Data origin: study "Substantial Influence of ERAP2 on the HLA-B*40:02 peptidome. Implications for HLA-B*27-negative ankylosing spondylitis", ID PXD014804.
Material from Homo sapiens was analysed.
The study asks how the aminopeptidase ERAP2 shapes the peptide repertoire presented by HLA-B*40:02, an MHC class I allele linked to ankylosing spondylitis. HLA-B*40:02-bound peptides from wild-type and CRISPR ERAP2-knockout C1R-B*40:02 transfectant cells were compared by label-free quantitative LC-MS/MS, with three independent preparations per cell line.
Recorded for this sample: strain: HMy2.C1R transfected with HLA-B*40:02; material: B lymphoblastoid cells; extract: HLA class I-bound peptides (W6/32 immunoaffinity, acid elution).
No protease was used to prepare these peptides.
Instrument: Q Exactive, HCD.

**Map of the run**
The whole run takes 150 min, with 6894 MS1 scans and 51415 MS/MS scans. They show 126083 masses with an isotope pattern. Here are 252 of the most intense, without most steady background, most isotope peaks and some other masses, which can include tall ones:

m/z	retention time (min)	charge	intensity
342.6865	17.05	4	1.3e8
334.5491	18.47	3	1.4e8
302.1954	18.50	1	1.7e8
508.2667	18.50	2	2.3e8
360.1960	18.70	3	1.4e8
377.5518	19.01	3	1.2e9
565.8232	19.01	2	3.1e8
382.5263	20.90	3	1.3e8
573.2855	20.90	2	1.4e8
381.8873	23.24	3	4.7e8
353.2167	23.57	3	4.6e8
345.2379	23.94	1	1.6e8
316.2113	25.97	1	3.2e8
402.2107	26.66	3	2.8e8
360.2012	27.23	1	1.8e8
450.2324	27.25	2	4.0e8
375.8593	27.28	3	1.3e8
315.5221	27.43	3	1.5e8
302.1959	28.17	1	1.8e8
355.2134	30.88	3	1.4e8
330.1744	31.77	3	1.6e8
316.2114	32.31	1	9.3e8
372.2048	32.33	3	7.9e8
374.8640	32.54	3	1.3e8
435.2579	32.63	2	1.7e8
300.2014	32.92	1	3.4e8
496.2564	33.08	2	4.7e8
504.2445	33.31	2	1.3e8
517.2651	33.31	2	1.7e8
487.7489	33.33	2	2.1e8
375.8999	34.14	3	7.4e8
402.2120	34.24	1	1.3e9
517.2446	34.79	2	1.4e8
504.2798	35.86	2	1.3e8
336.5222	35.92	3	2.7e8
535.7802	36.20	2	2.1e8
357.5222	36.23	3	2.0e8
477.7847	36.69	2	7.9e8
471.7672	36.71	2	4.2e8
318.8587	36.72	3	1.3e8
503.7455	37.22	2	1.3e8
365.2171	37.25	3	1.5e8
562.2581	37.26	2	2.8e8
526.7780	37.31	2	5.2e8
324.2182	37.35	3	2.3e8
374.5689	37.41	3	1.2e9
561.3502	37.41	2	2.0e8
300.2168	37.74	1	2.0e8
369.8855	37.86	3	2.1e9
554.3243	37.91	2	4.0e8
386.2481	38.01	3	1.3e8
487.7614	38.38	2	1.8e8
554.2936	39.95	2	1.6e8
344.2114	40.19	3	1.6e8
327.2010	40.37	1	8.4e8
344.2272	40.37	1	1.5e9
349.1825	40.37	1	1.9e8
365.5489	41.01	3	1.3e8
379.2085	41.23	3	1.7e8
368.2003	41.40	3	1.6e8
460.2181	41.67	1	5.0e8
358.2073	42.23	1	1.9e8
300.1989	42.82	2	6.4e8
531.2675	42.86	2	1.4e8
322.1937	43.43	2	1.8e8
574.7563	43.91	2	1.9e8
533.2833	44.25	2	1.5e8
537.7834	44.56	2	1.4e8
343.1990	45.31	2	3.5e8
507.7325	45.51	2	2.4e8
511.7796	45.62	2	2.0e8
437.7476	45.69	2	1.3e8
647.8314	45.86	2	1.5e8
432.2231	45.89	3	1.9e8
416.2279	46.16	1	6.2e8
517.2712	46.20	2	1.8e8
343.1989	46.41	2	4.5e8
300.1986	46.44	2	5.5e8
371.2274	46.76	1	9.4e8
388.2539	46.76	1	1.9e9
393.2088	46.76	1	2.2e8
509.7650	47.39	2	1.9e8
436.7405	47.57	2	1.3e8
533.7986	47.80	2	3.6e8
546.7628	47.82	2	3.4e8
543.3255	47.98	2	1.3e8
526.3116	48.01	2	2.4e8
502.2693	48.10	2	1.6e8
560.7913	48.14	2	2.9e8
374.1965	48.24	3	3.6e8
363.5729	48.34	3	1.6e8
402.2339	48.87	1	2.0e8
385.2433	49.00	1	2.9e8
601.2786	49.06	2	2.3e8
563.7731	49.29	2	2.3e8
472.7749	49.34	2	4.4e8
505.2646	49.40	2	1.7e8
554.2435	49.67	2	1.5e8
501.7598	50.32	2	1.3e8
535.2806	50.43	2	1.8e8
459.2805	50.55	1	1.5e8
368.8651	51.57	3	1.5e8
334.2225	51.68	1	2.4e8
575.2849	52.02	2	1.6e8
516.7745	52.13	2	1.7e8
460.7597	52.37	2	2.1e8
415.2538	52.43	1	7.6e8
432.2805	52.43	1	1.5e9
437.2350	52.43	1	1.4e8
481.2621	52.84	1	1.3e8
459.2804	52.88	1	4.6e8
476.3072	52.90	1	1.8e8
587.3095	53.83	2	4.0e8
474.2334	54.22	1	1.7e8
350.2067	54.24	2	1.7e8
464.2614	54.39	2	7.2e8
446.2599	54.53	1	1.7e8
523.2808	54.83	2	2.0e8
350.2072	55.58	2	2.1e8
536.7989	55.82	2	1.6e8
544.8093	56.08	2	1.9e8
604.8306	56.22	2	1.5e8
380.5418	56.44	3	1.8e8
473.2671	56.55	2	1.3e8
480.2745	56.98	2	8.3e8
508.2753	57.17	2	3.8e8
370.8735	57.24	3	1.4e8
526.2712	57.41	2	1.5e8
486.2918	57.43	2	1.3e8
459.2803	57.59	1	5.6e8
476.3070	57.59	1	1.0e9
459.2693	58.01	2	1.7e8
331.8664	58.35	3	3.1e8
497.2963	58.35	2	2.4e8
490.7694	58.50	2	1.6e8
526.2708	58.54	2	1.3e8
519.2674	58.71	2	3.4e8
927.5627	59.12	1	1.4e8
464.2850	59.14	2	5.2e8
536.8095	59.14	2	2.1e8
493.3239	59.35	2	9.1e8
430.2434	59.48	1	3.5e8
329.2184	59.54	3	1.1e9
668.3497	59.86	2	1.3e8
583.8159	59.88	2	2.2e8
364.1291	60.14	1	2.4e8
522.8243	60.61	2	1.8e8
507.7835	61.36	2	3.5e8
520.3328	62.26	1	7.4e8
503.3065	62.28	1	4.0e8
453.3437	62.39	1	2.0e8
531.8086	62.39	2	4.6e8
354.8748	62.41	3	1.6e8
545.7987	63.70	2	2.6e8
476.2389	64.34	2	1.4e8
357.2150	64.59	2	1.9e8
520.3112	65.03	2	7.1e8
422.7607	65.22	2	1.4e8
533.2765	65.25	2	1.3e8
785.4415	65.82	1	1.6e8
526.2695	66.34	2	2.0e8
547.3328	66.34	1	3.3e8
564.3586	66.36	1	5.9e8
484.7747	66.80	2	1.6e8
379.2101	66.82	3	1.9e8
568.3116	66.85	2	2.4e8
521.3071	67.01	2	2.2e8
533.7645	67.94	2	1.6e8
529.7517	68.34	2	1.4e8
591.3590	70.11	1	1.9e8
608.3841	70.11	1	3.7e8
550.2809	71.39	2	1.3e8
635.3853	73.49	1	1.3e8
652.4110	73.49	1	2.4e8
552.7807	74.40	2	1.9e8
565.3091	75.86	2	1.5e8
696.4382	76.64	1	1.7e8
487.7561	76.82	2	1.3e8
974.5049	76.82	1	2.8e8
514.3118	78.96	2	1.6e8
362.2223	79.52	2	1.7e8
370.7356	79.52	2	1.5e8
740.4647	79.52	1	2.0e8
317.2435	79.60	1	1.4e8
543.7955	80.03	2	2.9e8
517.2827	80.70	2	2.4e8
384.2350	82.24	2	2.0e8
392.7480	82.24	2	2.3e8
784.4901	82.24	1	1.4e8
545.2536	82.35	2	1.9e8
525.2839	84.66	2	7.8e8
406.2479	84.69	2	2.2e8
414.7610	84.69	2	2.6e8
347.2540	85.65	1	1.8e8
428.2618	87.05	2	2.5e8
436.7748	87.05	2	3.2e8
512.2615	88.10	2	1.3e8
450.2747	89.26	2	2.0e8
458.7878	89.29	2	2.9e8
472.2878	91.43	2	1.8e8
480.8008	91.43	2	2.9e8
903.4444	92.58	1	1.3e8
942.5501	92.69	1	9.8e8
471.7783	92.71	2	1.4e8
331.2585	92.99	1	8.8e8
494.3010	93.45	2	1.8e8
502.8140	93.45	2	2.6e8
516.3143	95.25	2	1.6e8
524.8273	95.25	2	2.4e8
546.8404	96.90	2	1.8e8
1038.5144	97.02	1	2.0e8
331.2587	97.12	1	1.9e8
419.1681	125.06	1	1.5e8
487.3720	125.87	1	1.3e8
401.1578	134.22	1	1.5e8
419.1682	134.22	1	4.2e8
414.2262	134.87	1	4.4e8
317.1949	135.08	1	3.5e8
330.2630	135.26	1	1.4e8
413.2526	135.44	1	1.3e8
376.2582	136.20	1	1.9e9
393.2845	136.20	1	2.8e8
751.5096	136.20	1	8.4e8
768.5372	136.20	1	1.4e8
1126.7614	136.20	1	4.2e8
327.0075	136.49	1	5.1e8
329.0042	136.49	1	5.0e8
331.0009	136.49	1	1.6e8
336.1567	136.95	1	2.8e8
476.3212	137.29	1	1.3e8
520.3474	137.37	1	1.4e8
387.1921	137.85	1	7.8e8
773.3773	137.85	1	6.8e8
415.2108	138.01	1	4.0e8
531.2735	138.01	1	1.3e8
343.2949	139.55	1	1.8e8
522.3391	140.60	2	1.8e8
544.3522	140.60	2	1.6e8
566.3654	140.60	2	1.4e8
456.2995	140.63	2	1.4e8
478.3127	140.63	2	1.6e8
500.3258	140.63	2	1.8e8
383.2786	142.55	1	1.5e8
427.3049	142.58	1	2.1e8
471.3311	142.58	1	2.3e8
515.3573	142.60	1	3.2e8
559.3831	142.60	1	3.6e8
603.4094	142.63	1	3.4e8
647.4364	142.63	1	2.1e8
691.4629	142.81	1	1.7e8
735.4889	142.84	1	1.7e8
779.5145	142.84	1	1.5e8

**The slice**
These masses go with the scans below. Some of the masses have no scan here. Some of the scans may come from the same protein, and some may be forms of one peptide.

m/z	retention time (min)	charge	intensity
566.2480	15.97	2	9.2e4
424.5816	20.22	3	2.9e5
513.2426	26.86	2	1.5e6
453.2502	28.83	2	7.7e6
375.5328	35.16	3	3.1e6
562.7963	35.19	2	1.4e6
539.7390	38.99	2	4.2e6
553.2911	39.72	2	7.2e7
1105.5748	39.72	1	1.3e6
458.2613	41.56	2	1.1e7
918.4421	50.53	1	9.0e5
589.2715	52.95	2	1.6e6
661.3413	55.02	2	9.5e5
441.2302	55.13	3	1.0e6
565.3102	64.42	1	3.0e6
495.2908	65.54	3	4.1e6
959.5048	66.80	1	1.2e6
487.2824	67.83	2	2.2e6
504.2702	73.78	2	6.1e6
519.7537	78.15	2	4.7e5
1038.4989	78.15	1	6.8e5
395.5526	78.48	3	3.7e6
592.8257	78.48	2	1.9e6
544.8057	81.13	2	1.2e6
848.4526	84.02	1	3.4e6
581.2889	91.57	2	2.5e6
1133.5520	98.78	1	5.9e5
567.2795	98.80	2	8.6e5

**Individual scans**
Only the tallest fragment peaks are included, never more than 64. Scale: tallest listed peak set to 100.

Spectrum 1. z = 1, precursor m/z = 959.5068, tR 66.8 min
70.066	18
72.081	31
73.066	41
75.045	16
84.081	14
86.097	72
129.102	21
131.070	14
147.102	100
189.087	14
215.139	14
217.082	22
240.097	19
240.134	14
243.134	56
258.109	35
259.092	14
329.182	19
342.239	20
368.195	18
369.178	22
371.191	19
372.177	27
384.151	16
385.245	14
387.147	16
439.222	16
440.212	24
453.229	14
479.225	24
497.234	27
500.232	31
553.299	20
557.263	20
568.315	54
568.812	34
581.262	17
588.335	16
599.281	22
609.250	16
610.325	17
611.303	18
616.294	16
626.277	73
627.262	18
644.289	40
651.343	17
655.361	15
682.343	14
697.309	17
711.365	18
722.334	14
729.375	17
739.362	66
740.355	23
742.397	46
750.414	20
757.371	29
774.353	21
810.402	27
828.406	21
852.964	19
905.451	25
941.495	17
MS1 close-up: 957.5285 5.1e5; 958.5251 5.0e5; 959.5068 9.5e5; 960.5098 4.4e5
What each peak is: 588.335 is y6, 243.134 is b2 +LE, 372.177 is b3 +E, 500.232 is b4 +Q, 557.263 is b5 +G, 644.289 is b6 +S, 757.371 is b7 +I, 828.406 is b8 +A, 385.245 is y4-H2O, 626.277 is b6-H2O, 627.262 is b6-NH3, 739.362 is b7-H2O, 810.402 is b8-H2O, 215.139 is a2, 616.294 is a6, 729.375 is a7, 941.495 is parent-H2O, 329.182 is int. GSIA, 86.097 is Imm-L/I
Top hit: LEEQGSIAL (prob. 0.99)
From: Spectrin alpha chain, non-erythrocytic 1 (SPTAN1, Q13813)

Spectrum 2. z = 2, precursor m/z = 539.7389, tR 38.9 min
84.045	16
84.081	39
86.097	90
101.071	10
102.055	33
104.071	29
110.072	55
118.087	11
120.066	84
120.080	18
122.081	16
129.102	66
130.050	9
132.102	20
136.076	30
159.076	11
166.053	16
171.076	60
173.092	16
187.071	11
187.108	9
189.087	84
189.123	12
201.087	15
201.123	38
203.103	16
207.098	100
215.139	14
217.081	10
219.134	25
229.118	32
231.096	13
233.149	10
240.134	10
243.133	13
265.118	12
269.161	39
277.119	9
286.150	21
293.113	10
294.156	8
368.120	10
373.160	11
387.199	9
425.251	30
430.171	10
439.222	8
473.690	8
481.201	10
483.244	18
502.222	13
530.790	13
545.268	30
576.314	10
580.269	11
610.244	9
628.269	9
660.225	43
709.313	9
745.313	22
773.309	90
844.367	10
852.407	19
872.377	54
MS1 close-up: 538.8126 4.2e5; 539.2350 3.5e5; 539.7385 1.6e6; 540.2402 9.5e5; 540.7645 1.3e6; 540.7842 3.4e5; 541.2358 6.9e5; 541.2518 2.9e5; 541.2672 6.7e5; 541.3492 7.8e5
What each peak is: 120.066 is y1 +T, 207.098 is y2 +S, 293.113 is b2 +YE, 430.171 is b3 +H, 660.225 is b5 +DD, 773.309 is b6 +I, 872.377 is b7 +V, 102.055 is y1-H2O, 189.087 is y2-H2O, 265.118 is a2, 745.313 is a6, 187.108 is int. VS, 201.123 is int. DI-CO, 229.118 is int. DI, 368.120 is int. HDD, 481.201 is int. HDDI, 84.045 is Imm-E-H2O, 86.097 is Imm-L/I, 110.072 is Imm-H, 136.076 is Imm-Y
Top hit: YEHDDIVST (prob. 0.99)
From: Methylosome protein WDR77 (WDR77, Q9BQA1)

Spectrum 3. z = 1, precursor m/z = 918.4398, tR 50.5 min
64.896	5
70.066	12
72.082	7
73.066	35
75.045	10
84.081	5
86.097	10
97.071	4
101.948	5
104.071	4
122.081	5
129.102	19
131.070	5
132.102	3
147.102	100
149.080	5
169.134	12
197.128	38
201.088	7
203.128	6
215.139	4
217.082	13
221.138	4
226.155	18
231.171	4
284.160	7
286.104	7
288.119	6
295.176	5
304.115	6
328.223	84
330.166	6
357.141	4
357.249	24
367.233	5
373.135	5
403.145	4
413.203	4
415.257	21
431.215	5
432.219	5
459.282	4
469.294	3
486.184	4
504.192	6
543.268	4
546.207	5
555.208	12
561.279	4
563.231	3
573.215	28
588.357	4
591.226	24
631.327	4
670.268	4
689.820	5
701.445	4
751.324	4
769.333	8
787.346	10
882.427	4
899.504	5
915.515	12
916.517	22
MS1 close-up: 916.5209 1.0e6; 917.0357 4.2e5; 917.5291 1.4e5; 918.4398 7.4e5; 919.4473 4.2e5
What each peak is: 132.102 is y1 +L, 231.171 is y2 +V, 328.223 is y3 +P, 415.257 is y4 +S, 631.327 is y6 +DT, 201.088 is b2 +AE, 288.119 is b3 +S, 403.145 is b4 +D, 504.192 is b5 +T, 591.226 is b6 +S, 787.346 is b8 +PV, 486.184 is b5-H2O, 573.215 is b6-H2O, 670.268 is b7-H2O, 769.333 is b8-H2O, 563.231 is a6, 284.160 is int. SPV, 286.104 is int. SDT-H2O, 304.115 is int. SDT, 70.066 is Imm-P, 72.082 is Imm-V, 86.097 is Imm-L/I
Top hit: AESDTSPVL (prob. 0.99)
From: Protein SCAF11 (SCAF11, Q99590)

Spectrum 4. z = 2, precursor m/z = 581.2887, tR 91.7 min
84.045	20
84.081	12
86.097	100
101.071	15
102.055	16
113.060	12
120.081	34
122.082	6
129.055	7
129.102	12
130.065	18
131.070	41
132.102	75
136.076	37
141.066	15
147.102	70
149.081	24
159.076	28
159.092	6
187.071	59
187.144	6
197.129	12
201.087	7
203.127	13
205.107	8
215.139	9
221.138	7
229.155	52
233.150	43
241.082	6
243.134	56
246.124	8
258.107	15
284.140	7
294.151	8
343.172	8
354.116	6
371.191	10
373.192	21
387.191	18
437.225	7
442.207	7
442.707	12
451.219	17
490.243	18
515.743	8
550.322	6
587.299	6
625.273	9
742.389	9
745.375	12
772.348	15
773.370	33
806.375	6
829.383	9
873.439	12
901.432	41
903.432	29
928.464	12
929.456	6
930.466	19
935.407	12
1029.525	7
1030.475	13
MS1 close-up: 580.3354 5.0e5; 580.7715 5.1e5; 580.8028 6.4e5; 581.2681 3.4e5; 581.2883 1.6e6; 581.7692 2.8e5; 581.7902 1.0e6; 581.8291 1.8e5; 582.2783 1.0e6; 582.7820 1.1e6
What each peak is: 132.102 is y1 +L, 187.071 is b2 +GE, 343.172 is b3 +R, 490.243 is b4 +F, 587.299 is b5 +P, 294.151 is b5 2+, 773.370 is b6 +W, 387.191 is b6 2+, 901.432 is b7 +Q, 451.219 is b7 2+, 1030.475 is b8 +E, 515.743 is b8 2+, 243.134 is y2-H2O, 371.191 is y3-H2O, 442.707 is b7-NH3 2+, 159.076 is a2, 745.375 is a6, 873.439 is a7, 258.107 is int. QE, 284.140 is int. PW, 84.045 is Imm-E-H2O, 86.097 is Imm-L/I, 101.071 is Imm-Q, 102.055 is Imm-E, 120.081 is Imm-F, 159.092 is Imm-W
Top hit: GERFPWQEL (prob. 0.99)
From: Endoplasmic reticulum aminopeptidase 2 (ERAP2, Q6P179)

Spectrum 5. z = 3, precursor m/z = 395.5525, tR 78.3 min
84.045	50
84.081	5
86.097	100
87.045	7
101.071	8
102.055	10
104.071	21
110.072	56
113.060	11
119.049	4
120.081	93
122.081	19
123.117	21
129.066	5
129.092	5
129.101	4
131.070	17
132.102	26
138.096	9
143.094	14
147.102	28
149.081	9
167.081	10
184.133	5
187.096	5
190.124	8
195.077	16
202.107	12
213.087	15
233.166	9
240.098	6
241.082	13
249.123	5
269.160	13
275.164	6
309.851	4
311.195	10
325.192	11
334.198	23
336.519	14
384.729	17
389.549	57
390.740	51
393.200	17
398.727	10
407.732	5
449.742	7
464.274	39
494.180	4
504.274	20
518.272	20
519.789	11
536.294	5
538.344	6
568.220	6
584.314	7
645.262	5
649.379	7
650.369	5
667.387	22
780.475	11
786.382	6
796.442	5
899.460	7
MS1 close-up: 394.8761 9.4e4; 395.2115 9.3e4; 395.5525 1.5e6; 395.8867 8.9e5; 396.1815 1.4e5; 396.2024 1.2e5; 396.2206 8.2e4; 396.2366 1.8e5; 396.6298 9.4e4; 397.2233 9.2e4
What each peak is: 132.102 is y1 +L, 269.160 is y2 +H, 538.344 is y4 +RI, 667.387 is y5 +E, 334.198 is y5 2+, 780.475 is y6 +L, 390.740 is y6 2+, 464.274 is y7 2+ +F, 309.851 is y7 3+, 649.379 is y5-H2O, 650.369 is y5-NH3, 325.192 is y5-H2O 2+, 519.789 is y8-H2O 2+, 240.098 is b2-H2O, 241.082 is b2-NH3, 786.382 is b6-NH3, 393.200 is b6-H2O 2+, 899.460 is b7-NH3, 449.742 is b7-H2O 2+, 518.272 is b8-H2O 2+, 101.071 is a1, 389.549 is parent-H2O 3+, 536.294 is int. ERIH, 84.045 is Imm-E-H2O, 86.097 is Imm-L/I, 102.055 is Imm-E, 110.072 is Imm-H, 120.081 is Imm-F
Top hit: QEFLERIHL (prob. 0.99)
From: SAM domain-containing protein SAMSN-1 (SAMSN1, Q9NSI8)

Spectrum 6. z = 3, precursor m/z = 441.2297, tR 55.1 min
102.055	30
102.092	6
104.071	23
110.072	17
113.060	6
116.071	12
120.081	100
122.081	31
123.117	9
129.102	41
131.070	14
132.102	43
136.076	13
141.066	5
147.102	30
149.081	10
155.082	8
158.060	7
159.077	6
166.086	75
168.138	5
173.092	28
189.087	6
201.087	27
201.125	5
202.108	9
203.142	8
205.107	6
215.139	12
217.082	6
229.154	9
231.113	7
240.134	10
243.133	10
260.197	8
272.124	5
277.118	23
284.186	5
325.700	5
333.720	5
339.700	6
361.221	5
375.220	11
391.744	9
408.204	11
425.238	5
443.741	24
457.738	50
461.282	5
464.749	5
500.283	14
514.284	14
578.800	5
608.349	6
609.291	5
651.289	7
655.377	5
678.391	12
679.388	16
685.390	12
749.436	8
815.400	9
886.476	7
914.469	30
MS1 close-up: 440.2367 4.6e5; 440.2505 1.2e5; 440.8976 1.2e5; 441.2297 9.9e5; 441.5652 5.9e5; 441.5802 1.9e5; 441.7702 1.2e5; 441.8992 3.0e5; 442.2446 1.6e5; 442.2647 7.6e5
What each peak is: 166.086 is y1 +F, 815.400 is b7, 408.204 is b7 2+, 914.469 is b8 +V, 457.738 is b8 2+, 514.284 is b9 2+ +I, 578.800 is b10 2+ +E, 277.118 is y2-H2O, 240.134 is b2-H2O, 886.476 is a8, 102.055 is Imm-E, 120.081 is Imm-F
Top hit: KERTNEGVIEF (prob. 0.90)
From: Serine/arginine-rich splicing factor 6 (SRSF6, Q13247)

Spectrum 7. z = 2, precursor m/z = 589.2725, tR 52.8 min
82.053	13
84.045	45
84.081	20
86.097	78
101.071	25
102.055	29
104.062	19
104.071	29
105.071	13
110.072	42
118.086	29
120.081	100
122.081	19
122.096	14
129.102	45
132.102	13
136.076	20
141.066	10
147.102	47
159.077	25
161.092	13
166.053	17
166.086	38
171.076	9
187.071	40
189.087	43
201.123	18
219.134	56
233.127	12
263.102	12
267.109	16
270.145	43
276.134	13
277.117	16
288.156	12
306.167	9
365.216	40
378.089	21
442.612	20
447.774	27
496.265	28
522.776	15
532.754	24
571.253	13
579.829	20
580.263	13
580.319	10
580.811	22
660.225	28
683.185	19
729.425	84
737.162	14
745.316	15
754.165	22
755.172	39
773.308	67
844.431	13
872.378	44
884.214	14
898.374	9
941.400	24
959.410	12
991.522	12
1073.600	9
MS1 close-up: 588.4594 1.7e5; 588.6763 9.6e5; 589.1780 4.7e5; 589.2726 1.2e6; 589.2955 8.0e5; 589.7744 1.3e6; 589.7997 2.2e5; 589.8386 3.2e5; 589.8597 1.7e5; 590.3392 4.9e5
Compared with scan 2, this peptide measures about 99.07 Da heavier. Shared peaks include that scan's b5, b6 and b7. Moved by the same mass: that scan's y1 to 219.134 (y2 here), y2 to 306.167 (y3 here).
What each peak is: 118.086 is y1 +V, 219.134 is y2 +T, 306.167 is y3 +S, 660.225 is b5, 773.308 is b6 +I, 872.378 is b7 +V, 959.410 is b8 +S, 201.123 is y2-H2O, 288.156 is y3-H2O, 941.400 is b8-H2O, 745.316 is a6, 580.263 is parent-H2O 2+, 84.045 is Imm-E-H2O, 86.097 is Imm-L/I, 102.055 is Imm-E, 110.072 is Imm-H, 136.076 is Imm-Y
Top hit: YEHDDIVSTV (prob. 0.99)
From: Methylosome protein WDR77 (WDR77, Q9BQA1)

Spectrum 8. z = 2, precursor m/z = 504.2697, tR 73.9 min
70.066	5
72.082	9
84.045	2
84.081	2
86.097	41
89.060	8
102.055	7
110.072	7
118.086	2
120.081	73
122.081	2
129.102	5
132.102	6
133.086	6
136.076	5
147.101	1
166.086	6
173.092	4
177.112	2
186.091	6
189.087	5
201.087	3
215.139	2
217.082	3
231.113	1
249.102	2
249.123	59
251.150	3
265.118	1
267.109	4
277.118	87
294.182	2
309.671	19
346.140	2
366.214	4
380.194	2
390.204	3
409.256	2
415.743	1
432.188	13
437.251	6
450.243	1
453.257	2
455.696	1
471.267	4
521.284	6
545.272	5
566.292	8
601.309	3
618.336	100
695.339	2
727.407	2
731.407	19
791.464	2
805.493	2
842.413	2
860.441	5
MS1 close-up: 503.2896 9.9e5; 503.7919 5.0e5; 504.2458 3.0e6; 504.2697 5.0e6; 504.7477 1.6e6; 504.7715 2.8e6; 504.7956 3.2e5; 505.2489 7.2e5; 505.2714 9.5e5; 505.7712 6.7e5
What each peak is: 166.086 is y1 +F, 450.243 is y3 +QR, 521.284 is y4 +A, 618.336 is y5 +P, 309.671 is y5 2+, 366.214 is y6 2+ +I, 277.118 is b2 +FE, 390.204 is b3 +I, 601.309 is y5-NH3, 249.123 is a2, 453.257 is int. PAQR, 70.066 is Imm-P, 84.045 is Imm-E-H2O, 86.097 is Imm-L/I, 102.055 is Imm-E, 120.081 is Imm-F
Top hit: FEIPAQRF (prob. 0.99)
From: Homeobox protein HMX3 (HMX3, A6NHT5)

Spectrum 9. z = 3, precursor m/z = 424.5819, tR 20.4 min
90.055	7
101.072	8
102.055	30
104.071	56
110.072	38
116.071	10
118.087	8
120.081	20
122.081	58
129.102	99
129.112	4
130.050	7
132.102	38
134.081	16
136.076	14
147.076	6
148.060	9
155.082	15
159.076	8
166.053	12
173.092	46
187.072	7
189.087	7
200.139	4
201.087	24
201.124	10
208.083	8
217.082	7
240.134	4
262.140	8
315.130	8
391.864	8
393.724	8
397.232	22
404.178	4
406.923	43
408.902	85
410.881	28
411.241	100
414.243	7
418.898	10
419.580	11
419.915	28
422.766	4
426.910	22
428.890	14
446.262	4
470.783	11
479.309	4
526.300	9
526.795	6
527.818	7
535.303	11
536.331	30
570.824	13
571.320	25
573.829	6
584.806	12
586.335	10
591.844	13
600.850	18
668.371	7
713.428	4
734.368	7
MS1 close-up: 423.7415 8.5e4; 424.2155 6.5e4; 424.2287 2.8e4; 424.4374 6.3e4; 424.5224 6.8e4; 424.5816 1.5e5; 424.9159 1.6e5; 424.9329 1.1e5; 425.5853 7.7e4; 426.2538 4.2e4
What each peak is: 132.102 is y1 +L, 422.766 is y7 2+, 479.309 is y8 2+ +I, 536.331 is y9 2+ +N, 600.850 is y10 2+ +E, 201.087 is b2 +AE, 315.130 is b3 +N, 470.783 is b8 2+, 535.303 is b9 2+ +E, 570.824 is b10 2+ +A, 527.818 is y9-NH3 2+, 591.844 is y10-H2O 2+, 526.300 is b9-H2O 2+, 526.795 is b9-NH3 2+, 173.092 is a2, 101.072 is Imm-Q, 102.055 is Imm-E
Top hit: AENIKKKQEAL (prob. 0.99)
From: Spectrin alpha chain, non-erythrocytic 1 (SPTAN1, Q13813)

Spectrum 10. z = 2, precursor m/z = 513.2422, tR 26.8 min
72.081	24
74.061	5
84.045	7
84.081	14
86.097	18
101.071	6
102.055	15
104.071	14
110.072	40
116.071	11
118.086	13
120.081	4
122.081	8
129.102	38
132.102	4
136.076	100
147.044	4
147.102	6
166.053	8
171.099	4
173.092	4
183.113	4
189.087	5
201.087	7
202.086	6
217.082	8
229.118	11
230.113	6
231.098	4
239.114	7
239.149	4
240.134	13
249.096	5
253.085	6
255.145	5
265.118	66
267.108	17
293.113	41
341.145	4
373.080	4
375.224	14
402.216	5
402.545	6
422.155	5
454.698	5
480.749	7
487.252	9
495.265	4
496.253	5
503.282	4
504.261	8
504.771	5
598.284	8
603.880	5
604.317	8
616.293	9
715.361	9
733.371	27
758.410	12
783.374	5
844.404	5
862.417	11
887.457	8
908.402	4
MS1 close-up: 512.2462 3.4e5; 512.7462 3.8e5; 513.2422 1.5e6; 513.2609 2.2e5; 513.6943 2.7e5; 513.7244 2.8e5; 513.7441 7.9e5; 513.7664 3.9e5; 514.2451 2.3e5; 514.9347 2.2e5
What each peak is: 118.086 is y1 +V, 375.224 is y3 +KE, 503.282 is y4 +Q, 733.371 is y6 +ET, 862.417 is y7 +E, 293.113 is b2 +YE, 422.155 is b3 +E, 908.402 is b7, 454.698 is b7 2+, 229.118 is y2-H2O, 715.361 is y6-H2O, 844.404 is y7-H2O, 265.118 is a2, 230.113 is int. TQ, 231.098 is int. ET, 487.252 is int. ETQK, 72.081 is Imm-V, 74.061 is Imm-T, 84.045 is Imm-E-H2O, 84.081 is Imm-K-NH3, 101.071 is Imm-Q, 102.055 is Imm-E, 136.076 is Imm-Y
Top hit: YEETQKEV (prob. 0.99)
From: Centrosomal protein of 55 kDa (CEP55, Q53EZ4)

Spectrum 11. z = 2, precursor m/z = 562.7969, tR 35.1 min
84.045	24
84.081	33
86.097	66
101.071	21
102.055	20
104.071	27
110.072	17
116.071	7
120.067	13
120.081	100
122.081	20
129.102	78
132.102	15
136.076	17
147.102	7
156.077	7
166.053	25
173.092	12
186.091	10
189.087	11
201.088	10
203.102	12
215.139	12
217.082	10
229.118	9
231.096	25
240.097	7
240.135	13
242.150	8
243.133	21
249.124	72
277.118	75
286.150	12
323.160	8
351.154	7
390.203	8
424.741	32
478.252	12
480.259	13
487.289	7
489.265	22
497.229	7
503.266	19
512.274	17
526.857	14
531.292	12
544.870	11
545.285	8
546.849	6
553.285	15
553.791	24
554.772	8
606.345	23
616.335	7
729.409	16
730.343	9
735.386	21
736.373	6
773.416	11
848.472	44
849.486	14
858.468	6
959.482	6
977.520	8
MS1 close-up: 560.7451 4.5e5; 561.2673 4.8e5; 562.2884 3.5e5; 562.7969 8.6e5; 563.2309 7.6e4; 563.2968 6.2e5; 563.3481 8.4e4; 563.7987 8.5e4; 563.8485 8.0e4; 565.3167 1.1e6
What each peak is: 120.067 is y1 +T, 478.252 is y4 +KTE, 606.345 is y5 +K, 735.386 is y6 +E, 848.472 is y7 +L, 424.741 is y7 2+, 977.520 is y8 +E, 489.265 is y8 2+, 277.118 is b2 +FE, 390.203 is b3 +L, 503.266 is b8 2+, 102.055 is y1-H2O, 231.096 is y2-H2O, 480.259 is y8-H2O 2+, 858.468 is b7-H2O, 249.124 is a2, 553.791 is parent-H2O 2+, 215.139 is int. EL-CO, 243.133 is int. EL, 487.289 is int. EKKT, 84.045 is Imm-E-H2O, 84.081 is Imm-K-NH3, 86.097 is Imm-L/I, 120.081 is Imm-F
Top hit: FELEKKTET (prob. 0.99)
From: Centrosomal protein of 55 kDa (CEP55, Q53EZ4)

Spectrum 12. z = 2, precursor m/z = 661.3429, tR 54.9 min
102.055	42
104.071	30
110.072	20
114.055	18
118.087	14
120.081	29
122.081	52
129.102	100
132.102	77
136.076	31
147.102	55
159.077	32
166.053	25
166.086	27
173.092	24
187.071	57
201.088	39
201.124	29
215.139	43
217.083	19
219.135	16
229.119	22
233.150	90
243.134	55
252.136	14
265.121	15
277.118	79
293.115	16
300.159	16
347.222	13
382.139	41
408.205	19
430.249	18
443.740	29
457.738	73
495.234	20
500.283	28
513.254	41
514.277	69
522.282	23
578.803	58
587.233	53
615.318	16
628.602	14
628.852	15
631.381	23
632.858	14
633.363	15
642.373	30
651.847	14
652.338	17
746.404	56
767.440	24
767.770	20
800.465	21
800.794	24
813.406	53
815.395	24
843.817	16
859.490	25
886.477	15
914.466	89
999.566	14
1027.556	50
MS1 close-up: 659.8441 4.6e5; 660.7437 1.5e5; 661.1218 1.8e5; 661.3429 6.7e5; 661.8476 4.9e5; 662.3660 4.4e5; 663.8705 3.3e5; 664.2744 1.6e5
The same neutral mass as scan 6, in a different charge state and at about the same time. The peaks in common include scan 6's b7, b8, b8 2+, b9 2+, b10 2+ and y1.
What each peak is: 166.086 is y1 +F, 408.205 is y3 +IE, 815.395 is b7, 914.466 is b8 +V, 457.738 is b8 2+, 1027.556 is b9 +I, 514.277 is b9 2+, 578.803 is b10 2+ +E, 277.118 is y2-H2O, 886.477 is a8, 652.338 is parent-H2O 2+, 102.055 is Imm-E, 120.081 is Imm-F
Top hit: KERTNEGVIEF (prob. 0.90)
From: Serine/arginine-rich splicing factor 6 (SRSF6, Q13247)

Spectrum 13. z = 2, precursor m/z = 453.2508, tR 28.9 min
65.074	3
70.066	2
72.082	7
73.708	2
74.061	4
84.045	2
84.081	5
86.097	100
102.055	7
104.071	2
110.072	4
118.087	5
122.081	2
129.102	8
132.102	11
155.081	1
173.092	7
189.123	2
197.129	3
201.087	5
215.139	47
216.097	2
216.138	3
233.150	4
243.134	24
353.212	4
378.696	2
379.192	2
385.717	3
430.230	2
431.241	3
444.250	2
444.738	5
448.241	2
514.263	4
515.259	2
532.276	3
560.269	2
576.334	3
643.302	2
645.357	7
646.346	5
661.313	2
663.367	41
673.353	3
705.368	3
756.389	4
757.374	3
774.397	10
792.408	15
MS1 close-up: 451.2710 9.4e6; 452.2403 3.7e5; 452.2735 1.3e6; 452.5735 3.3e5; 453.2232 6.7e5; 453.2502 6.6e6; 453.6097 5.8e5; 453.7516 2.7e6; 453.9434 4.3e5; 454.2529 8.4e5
What each peak is: 132.102 is y1 +L, 233.150 is y2 +T, 448.241 is y4 +TN, 576.334 is y5 +K, 663.367 is y6 +S, 792.408 is y7 +E, 243.134 is b2 +LE, 673.353 is b6, 774.397 is b7 +T, 430.230 is y4-H2O, 645.357 is y6-H2O, 646.346 is y6-NH3, 756.389 is b7-H2O, 757.374 is b7-NH3, 378.696 is b7-H2O 2+, 379.192 is b7-NH3 2+, 215.139 is a2, 444.250 is parent-H2O 2+, 444.738 is parent-NH3 2+, 216.097 is int. TN, 74.061 is Imm-T, 84.045 is Imm-E-H2O, 84.081 is Imm-K-NH3, 86.097 is Imm-L/I, 102.055 is Imm-E
Top hit: LESKTNTL (prob. 0.98)
From: Centrosomal protein of 55 kDa (CEP55, Q53EZ4)

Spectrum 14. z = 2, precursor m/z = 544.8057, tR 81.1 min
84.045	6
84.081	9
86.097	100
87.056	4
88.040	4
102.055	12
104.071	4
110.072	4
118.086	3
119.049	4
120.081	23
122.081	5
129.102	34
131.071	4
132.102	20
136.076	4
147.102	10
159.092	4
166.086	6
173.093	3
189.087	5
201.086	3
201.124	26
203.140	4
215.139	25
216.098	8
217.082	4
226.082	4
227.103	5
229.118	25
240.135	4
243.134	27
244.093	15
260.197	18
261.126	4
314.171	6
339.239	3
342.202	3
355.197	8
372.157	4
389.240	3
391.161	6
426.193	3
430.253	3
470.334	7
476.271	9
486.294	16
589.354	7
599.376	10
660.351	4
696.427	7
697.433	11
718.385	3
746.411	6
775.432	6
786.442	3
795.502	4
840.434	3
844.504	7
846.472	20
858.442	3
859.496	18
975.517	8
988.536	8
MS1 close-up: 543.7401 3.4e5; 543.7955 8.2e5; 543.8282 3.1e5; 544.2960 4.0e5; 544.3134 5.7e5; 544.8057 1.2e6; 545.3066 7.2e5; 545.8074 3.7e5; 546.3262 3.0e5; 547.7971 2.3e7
What each peak is: 132.102 is y1 +L, 260.197 is y2 +K, 389.240 is y3 +E, 476.271 is y4 +S, 589.354 is y5 +I, 775.432 is y6 +W, 846.472 is y7 +A, 975.517 is y8 +E, 243.134 is b2 +IE, 314.171 is b3 +A, 215.139 is a2, 84.045 is Imm-E-H2O, 84.081 is Imm-K-NH3, 86.097 is Imm-L/I, 102.055 is Imm-E, 159.092 is Imm-W
Top hit: IEAWISEKL (prob. 0.99)
From: Spectrin alpha chain, non-erythrocytic 1 (SPTAN1, Q13813)
Probable second peptide in the scan: NEFPEPIKL (2+, m/z 543.80): 244.093 is b2, 391.161 is b3, 470.334 is y4, 599.376 is y5, 696.427 is y6

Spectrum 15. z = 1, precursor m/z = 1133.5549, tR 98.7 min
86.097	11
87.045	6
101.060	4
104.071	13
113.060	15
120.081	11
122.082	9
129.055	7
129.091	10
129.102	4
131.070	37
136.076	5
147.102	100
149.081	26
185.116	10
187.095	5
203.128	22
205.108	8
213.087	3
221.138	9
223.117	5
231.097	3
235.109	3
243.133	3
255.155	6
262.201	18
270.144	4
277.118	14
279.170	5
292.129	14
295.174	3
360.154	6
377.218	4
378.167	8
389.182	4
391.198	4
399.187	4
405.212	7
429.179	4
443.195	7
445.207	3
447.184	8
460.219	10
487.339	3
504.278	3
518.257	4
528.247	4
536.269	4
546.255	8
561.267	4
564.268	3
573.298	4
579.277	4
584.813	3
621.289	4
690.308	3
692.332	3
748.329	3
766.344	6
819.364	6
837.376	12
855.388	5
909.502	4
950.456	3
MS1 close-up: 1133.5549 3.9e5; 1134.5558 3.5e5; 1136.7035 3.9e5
What each peak is: 279.170 is y2 +IF, 277.118 is b2 +FE, 378.167 is b3 +T, 564.268 is b5 +SV, 621.289 is b6 +G, 855.388 is b8 +YA, 546.255 is b5-H2O, 766.344 is b7-H2O, 837.376 is b8-H2O, 950.456 is b9-H2O, 536.269 is a5, 86.097 is Imm-L/I, 120.081 is Imm-F, 136.076 is Imm-Y
Top hit: FETSVGYAIF (prob. 0.99)
From: Nucleolar protein 58 (NOP58, Q9Y2X3)

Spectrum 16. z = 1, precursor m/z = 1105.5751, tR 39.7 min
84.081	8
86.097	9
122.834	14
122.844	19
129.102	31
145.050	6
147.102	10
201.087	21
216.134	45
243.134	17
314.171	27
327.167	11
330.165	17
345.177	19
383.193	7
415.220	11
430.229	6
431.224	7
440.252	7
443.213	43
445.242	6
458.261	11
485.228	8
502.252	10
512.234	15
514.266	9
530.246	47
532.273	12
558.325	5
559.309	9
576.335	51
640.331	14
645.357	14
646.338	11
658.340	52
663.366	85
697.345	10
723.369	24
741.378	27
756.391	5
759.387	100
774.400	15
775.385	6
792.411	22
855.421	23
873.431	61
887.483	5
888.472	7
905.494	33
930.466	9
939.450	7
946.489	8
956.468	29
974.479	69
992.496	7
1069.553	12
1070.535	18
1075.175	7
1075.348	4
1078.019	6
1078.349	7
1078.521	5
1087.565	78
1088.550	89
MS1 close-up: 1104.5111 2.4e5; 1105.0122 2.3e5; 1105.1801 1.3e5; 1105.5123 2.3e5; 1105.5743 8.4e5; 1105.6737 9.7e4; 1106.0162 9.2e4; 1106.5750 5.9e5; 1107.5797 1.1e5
Relative to scan 13, this peptide measures about 200.08 Da heavier. Recurring here: scan 13's y5, y6 and y7. Moved by the same mass: that scan's b2 to 443.213 (b4 here), b6 to 873.431 (b8 here), b7 to 974.479 (b9 here).
What each peak is: 576.335 is y5, 663.366 is y6 +S, 792.411 is y7 +E, 905.494 is y8 +L, 201.087 is b2 +AE, 314.171 is b3 +L, 443.213 is b4 +E, 530.246 is b5 +S, 658.340 is b6 +K, 759.387 is b7 +T, 873.431 is b8 +N, 974.479 is b9 +T, 430.229 is y4-H2O, 558.325 is y5-H2O, 559.309 is y5-NH3, 645.357 is y6-H2O, 646.338 is y6-NH3, 774.400 is y7-H2O, 775.385 is y7-NH3, 887.483 is y8-H2O, 888.472 is y8-NH3, 512.234 is b5-H2O, 640.331 is b6-H2O, 741.378 is b7-H2O, 855.421 is b8-H2O, 956.468 is b9-H2O, 415.220 is a4, 502.252 is a5, 946.489 is a9, 1087.565 is parent-H2O, 1088.550 is parent-NH3, 216.134 is int. SK, 243.134 is int. EL, 327.167 is int. ESK-H2O, 330.165 is int. LES, 345.177 is int. ESK, 431.224 is int. SKTN, 445.242 is int. KTNT, 458.261 is int. LESK, 84.081 is Imm-K-NH3, 86.097 is Imm-L/I
Top hit: AELESKTNTL (prob. 0.99)
From: Centrosomal protein of 55 kDa (CEP55, Q53EZ4)

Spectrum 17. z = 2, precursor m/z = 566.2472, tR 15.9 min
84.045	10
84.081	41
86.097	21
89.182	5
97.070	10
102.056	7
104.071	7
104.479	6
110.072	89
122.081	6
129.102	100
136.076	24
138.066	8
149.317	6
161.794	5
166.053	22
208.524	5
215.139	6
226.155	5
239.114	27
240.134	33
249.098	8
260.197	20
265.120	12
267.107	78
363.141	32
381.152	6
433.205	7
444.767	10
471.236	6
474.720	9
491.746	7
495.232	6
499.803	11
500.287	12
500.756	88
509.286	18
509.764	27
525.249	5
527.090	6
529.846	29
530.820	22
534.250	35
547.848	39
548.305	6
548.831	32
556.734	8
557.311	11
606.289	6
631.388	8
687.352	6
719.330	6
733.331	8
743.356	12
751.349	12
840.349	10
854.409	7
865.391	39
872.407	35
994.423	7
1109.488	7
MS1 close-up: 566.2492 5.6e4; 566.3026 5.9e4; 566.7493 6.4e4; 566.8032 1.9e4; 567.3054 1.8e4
What each peak is: 166.053 is y1 +M[Oxidation], 751.349 is y6, 994.423 is y8 +EN, 267.107 is b2 +HE, 381.152 is b3 +N, 606.289 is b5 +PK, 865.391 is b7 +MQ, 433.205 is b7 2+, 687.352 is y6-CH4SO, 733.331 is y6-H2O, 249.098 is b2-H2O, 363.141 is b3-H2O, 719.330 is b6-H2O, 474.720 is b8-H2O 2+, 239.114 is a2, 534.250 is parent-CH4SO 2+, 471.236 is int. NPKM, 84.045 is Imm-E-H2O, 84.081 is Imm-K-NH3, 102.056 is Imm-E, 110.072 is Imm-H
Top hit: HENPKMQTM[Oxidation] (prob. 0.95)
From: Protein zyg-11 homolog A (ZYG11A, Q6WRX3)

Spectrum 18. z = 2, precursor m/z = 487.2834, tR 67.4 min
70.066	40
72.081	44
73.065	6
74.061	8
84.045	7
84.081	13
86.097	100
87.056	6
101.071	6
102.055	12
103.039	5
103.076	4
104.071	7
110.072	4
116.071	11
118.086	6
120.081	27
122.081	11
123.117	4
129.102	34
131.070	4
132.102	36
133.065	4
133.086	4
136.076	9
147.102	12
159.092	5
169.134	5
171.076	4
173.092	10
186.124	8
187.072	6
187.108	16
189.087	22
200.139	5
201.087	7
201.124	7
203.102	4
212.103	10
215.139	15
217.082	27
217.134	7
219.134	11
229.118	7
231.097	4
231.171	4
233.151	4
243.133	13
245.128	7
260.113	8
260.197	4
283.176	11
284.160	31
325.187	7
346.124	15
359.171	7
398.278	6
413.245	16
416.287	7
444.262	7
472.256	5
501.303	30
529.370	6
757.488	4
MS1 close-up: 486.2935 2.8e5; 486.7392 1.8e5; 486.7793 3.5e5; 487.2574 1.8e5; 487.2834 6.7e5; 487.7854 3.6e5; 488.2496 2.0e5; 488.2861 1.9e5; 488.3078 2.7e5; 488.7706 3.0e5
What each peak is: 132.102 is y1 +L, 231.171 is y2 +V, 416.287 is y4 +GK, 529.370 is y5 +L, 757.488 is y7 +EV, 217.082 is b2 +SE, 346.124 is b3 +E, 398.278 is y4-H2O, 189.087 is a2, 72.081 is Imm-V, 84.045 is Imm-E-H2O, 84.081 is Imm-K-NH3, 86.097 is Imm-L/I, 102.055 is Imm-E
Top hit: SEEVLGKVL (prob. 0.99)
From: Disks large-associated protein 4 (DLGAP4, Q9Y2H0)

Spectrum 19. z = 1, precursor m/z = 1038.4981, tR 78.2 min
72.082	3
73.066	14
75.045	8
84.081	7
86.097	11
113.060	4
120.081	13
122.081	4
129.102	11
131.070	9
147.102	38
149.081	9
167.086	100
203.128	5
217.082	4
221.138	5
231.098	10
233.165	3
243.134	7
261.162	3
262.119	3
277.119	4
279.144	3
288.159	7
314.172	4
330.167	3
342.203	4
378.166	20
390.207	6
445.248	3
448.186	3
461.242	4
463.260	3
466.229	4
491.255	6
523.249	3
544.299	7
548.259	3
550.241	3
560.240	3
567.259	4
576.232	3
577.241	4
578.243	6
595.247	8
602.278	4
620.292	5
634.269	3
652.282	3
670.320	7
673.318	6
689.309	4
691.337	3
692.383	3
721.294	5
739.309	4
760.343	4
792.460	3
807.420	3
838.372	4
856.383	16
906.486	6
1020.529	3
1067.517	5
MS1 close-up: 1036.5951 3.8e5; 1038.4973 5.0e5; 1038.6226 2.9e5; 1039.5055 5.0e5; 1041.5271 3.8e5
What each peak is: 548.259 is y5, 231.098 is b2 +TE, 378.166 is b3 +F, 491.255 is b4 +I, 620.292 is b5 +E, 691.337 is b6 +A, 243.134 is y2-H2O, 330.167 is y3-H2O, 602.278 is b5-H2O, 673.318 is b6-H2O, 760.343 is b7-H2O, 86.097 is Imm-L/I, 120.081 is Imm-F
Top hit: TEFIEASEI (prob. 0.99)
From: Protein SCAF11 (SCAF11, Q99590)

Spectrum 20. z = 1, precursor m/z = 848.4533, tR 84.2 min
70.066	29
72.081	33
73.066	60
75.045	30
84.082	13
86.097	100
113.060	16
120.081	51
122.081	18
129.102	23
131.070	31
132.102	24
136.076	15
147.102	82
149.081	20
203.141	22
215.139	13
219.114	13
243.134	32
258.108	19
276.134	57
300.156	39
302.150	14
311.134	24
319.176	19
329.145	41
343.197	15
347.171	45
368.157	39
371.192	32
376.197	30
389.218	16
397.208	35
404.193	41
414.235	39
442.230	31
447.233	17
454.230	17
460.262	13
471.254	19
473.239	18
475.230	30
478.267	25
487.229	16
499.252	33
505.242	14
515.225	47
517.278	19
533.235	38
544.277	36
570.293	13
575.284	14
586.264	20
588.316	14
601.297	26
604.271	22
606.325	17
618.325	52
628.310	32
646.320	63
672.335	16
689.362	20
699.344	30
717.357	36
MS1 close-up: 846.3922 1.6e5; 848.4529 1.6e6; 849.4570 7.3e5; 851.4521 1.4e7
What each peak is: 132.102 is y1 +L, 203.141 is y2 +A, 478.267 is y5 +AGF, 606.325 is y7 +GA, 243.134 is b2 +LE, 300.156 is b3 +G, 371.192 is b4 +A, 442.230 is b5 +A, 499.252 is b6 +G, 646.320 is b7 +F, 717.357 is b8 +A, 389.218 is y4-H2O, 628.310 is b7-H2O, 699.344 is b8-H2O, 215.139 is a2, 343.197 is a4, 414.235 is a5, 471.254 is a6, 618.325 is a7, 689.362 is a8, 258.108 is int. EGA, 276.134 is int. AGF, 329.145 is int. EGAA, 347.171 is int. AAGF, 86.097 is Imm-L/I, 120.081 is Imm-F
Top hit: LEGAAGFAL (prob. 0.99)
From: Homeobox protein HMX3 (HMX3, A6NHT5)

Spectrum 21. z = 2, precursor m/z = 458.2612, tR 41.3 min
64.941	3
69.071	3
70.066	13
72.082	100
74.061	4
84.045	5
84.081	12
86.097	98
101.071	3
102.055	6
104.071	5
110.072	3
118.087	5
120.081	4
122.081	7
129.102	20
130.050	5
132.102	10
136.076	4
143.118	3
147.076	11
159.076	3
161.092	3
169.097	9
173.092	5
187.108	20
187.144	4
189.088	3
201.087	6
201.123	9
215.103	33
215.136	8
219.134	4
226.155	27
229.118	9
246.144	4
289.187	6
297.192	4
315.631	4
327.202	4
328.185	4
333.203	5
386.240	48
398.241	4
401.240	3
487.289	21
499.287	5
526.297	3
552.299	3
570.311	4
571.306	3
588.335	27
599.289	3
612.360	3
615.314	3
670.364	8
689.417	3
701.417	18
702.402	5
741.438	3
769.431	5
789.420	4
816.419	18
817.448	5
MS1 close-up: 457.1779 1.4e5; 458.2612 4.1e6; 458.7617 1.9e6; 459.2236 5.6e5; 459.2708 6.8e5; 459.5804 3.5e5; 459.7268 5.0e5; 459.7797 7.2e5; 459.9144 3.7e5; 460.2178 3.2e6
What each peak is: 161.092 is y2 +AA, 289.187 is y3 +K, 386.240 is y4 +P, 487.289 is y5 +T, 588.335 is y6 +T, 701.417 is y7 +I, 215.103 is b2 +VD, 328.185 is b3 +I, 571.306 is y6-NH3, 187.108 is a2, 201.123 is int. DI-CO, 226.155 is int. PK, 229.118 is int. DI, 297.192 is int. PKA, 327.202 is int. TPK, 398.241 is int. TPKA, 70.066 is Imm-P, 72.082 is Imm-V, 74.061 is Imm-T, 84.081 is Imm-K-NH3, 86.097 is Imm-L/I
Top hit: VDITTPKAA (prob. 0.98)
From: PC4 and SFRS1-interacting protein (PSIP1, O75475)

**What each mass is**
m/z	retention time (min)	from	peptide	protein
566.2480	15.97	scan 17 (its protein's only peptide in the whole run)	HENPKMQTM[Oxidation]	ZYG11A (rests on one peptide)
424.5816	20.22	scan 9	AENIKKKQEAL	SPTAN1
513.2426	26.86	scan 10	YEETQKEV	CEP55
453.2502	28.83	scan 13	LESKTNTL	CEP55
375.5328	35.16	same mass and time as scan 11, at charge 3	FELEKKTET	CEP55
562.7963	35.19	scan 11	FELEKKTET	CEP55
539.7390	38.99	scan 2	YEHDDIVST	WDR77
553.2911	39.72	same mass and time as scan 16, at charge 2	AELESKTNTL	CEP55
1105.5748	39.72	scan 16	AELESKTNTL	CEP55
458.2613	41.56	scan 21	VDITTPKAA	PSIP1
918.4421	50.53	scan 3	AESDTSPVL	SCAF11
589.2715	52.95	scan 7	YEHDDIVSTV	WDR77
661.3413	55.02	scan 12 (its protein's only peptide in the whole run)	KERTNEGVIEF	SRSF6 (rests on one peptide)
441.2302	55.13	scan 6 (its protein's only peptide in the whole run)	KERTNEGVIEF	SRSF6 (rests on one peptide)
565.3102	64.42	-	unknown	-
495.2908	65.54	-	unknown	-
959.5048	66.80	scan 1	LEEQGSIAL	SPTAN1
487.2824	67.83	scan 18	SEEVLGKVL	DLGAP4
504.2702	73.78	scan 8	FEIPAQRF	HMX3
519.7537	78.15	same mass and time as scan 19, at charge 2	TEFIEASEI	SCAF11
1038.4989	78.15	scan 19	TEFIEASEI	SCAF11
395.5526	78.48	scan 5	QEFLERIHL	SAMSN1
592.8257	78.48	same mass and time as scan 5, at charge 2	QEFLERIHL	SAMSN1
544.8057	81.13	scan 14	IEAWISEKL	SPTAN1
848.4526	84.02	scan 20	LEGAAGFAL	HMX3
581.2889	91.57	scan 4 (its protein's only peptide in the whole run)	GERFPWQEL	ERAP2 (rests on one peptide)
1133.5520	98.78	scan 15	FETSVGYAIF	NOP58
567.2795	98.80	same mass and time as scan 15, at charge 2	FETSVGYAIF	NOP58

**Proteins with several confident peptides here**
- Scans 1, 9 and 14: 3 peptides of Spectrin alpha chain, non-erythrocytic 1 (SPTAN1, Q13813). These scans cover residues 752-762, 1036-1044 and 1563-1571 of its 2472 residues.
- Scans 2 and 7: 2 peptides of Methylosome protein WDR77 (WDR77, Q9BQA1). These scans cover residues 122-131 of its 342 residues.
- Scans 3 and 19: 2 peptides of Protein SCAF11 (SCAF11, Q99590). These scans cover residues 212-220 and 411-419 of its 1463 residues.
- Scans 8 and 20: 2 peptides of Homeobox protein HMX3 (HMX3, A6NHT5). These scans cover residues 77-85 and 96-103 of its 357 residues.
- Scans 10, 11, 13 and 16: 4 peptides of Centrosomal protein of 55 kDa (CEP55, Q53EZ4). These scans cover residues 140-149, 203-211 and 269-276 of its 464 residues.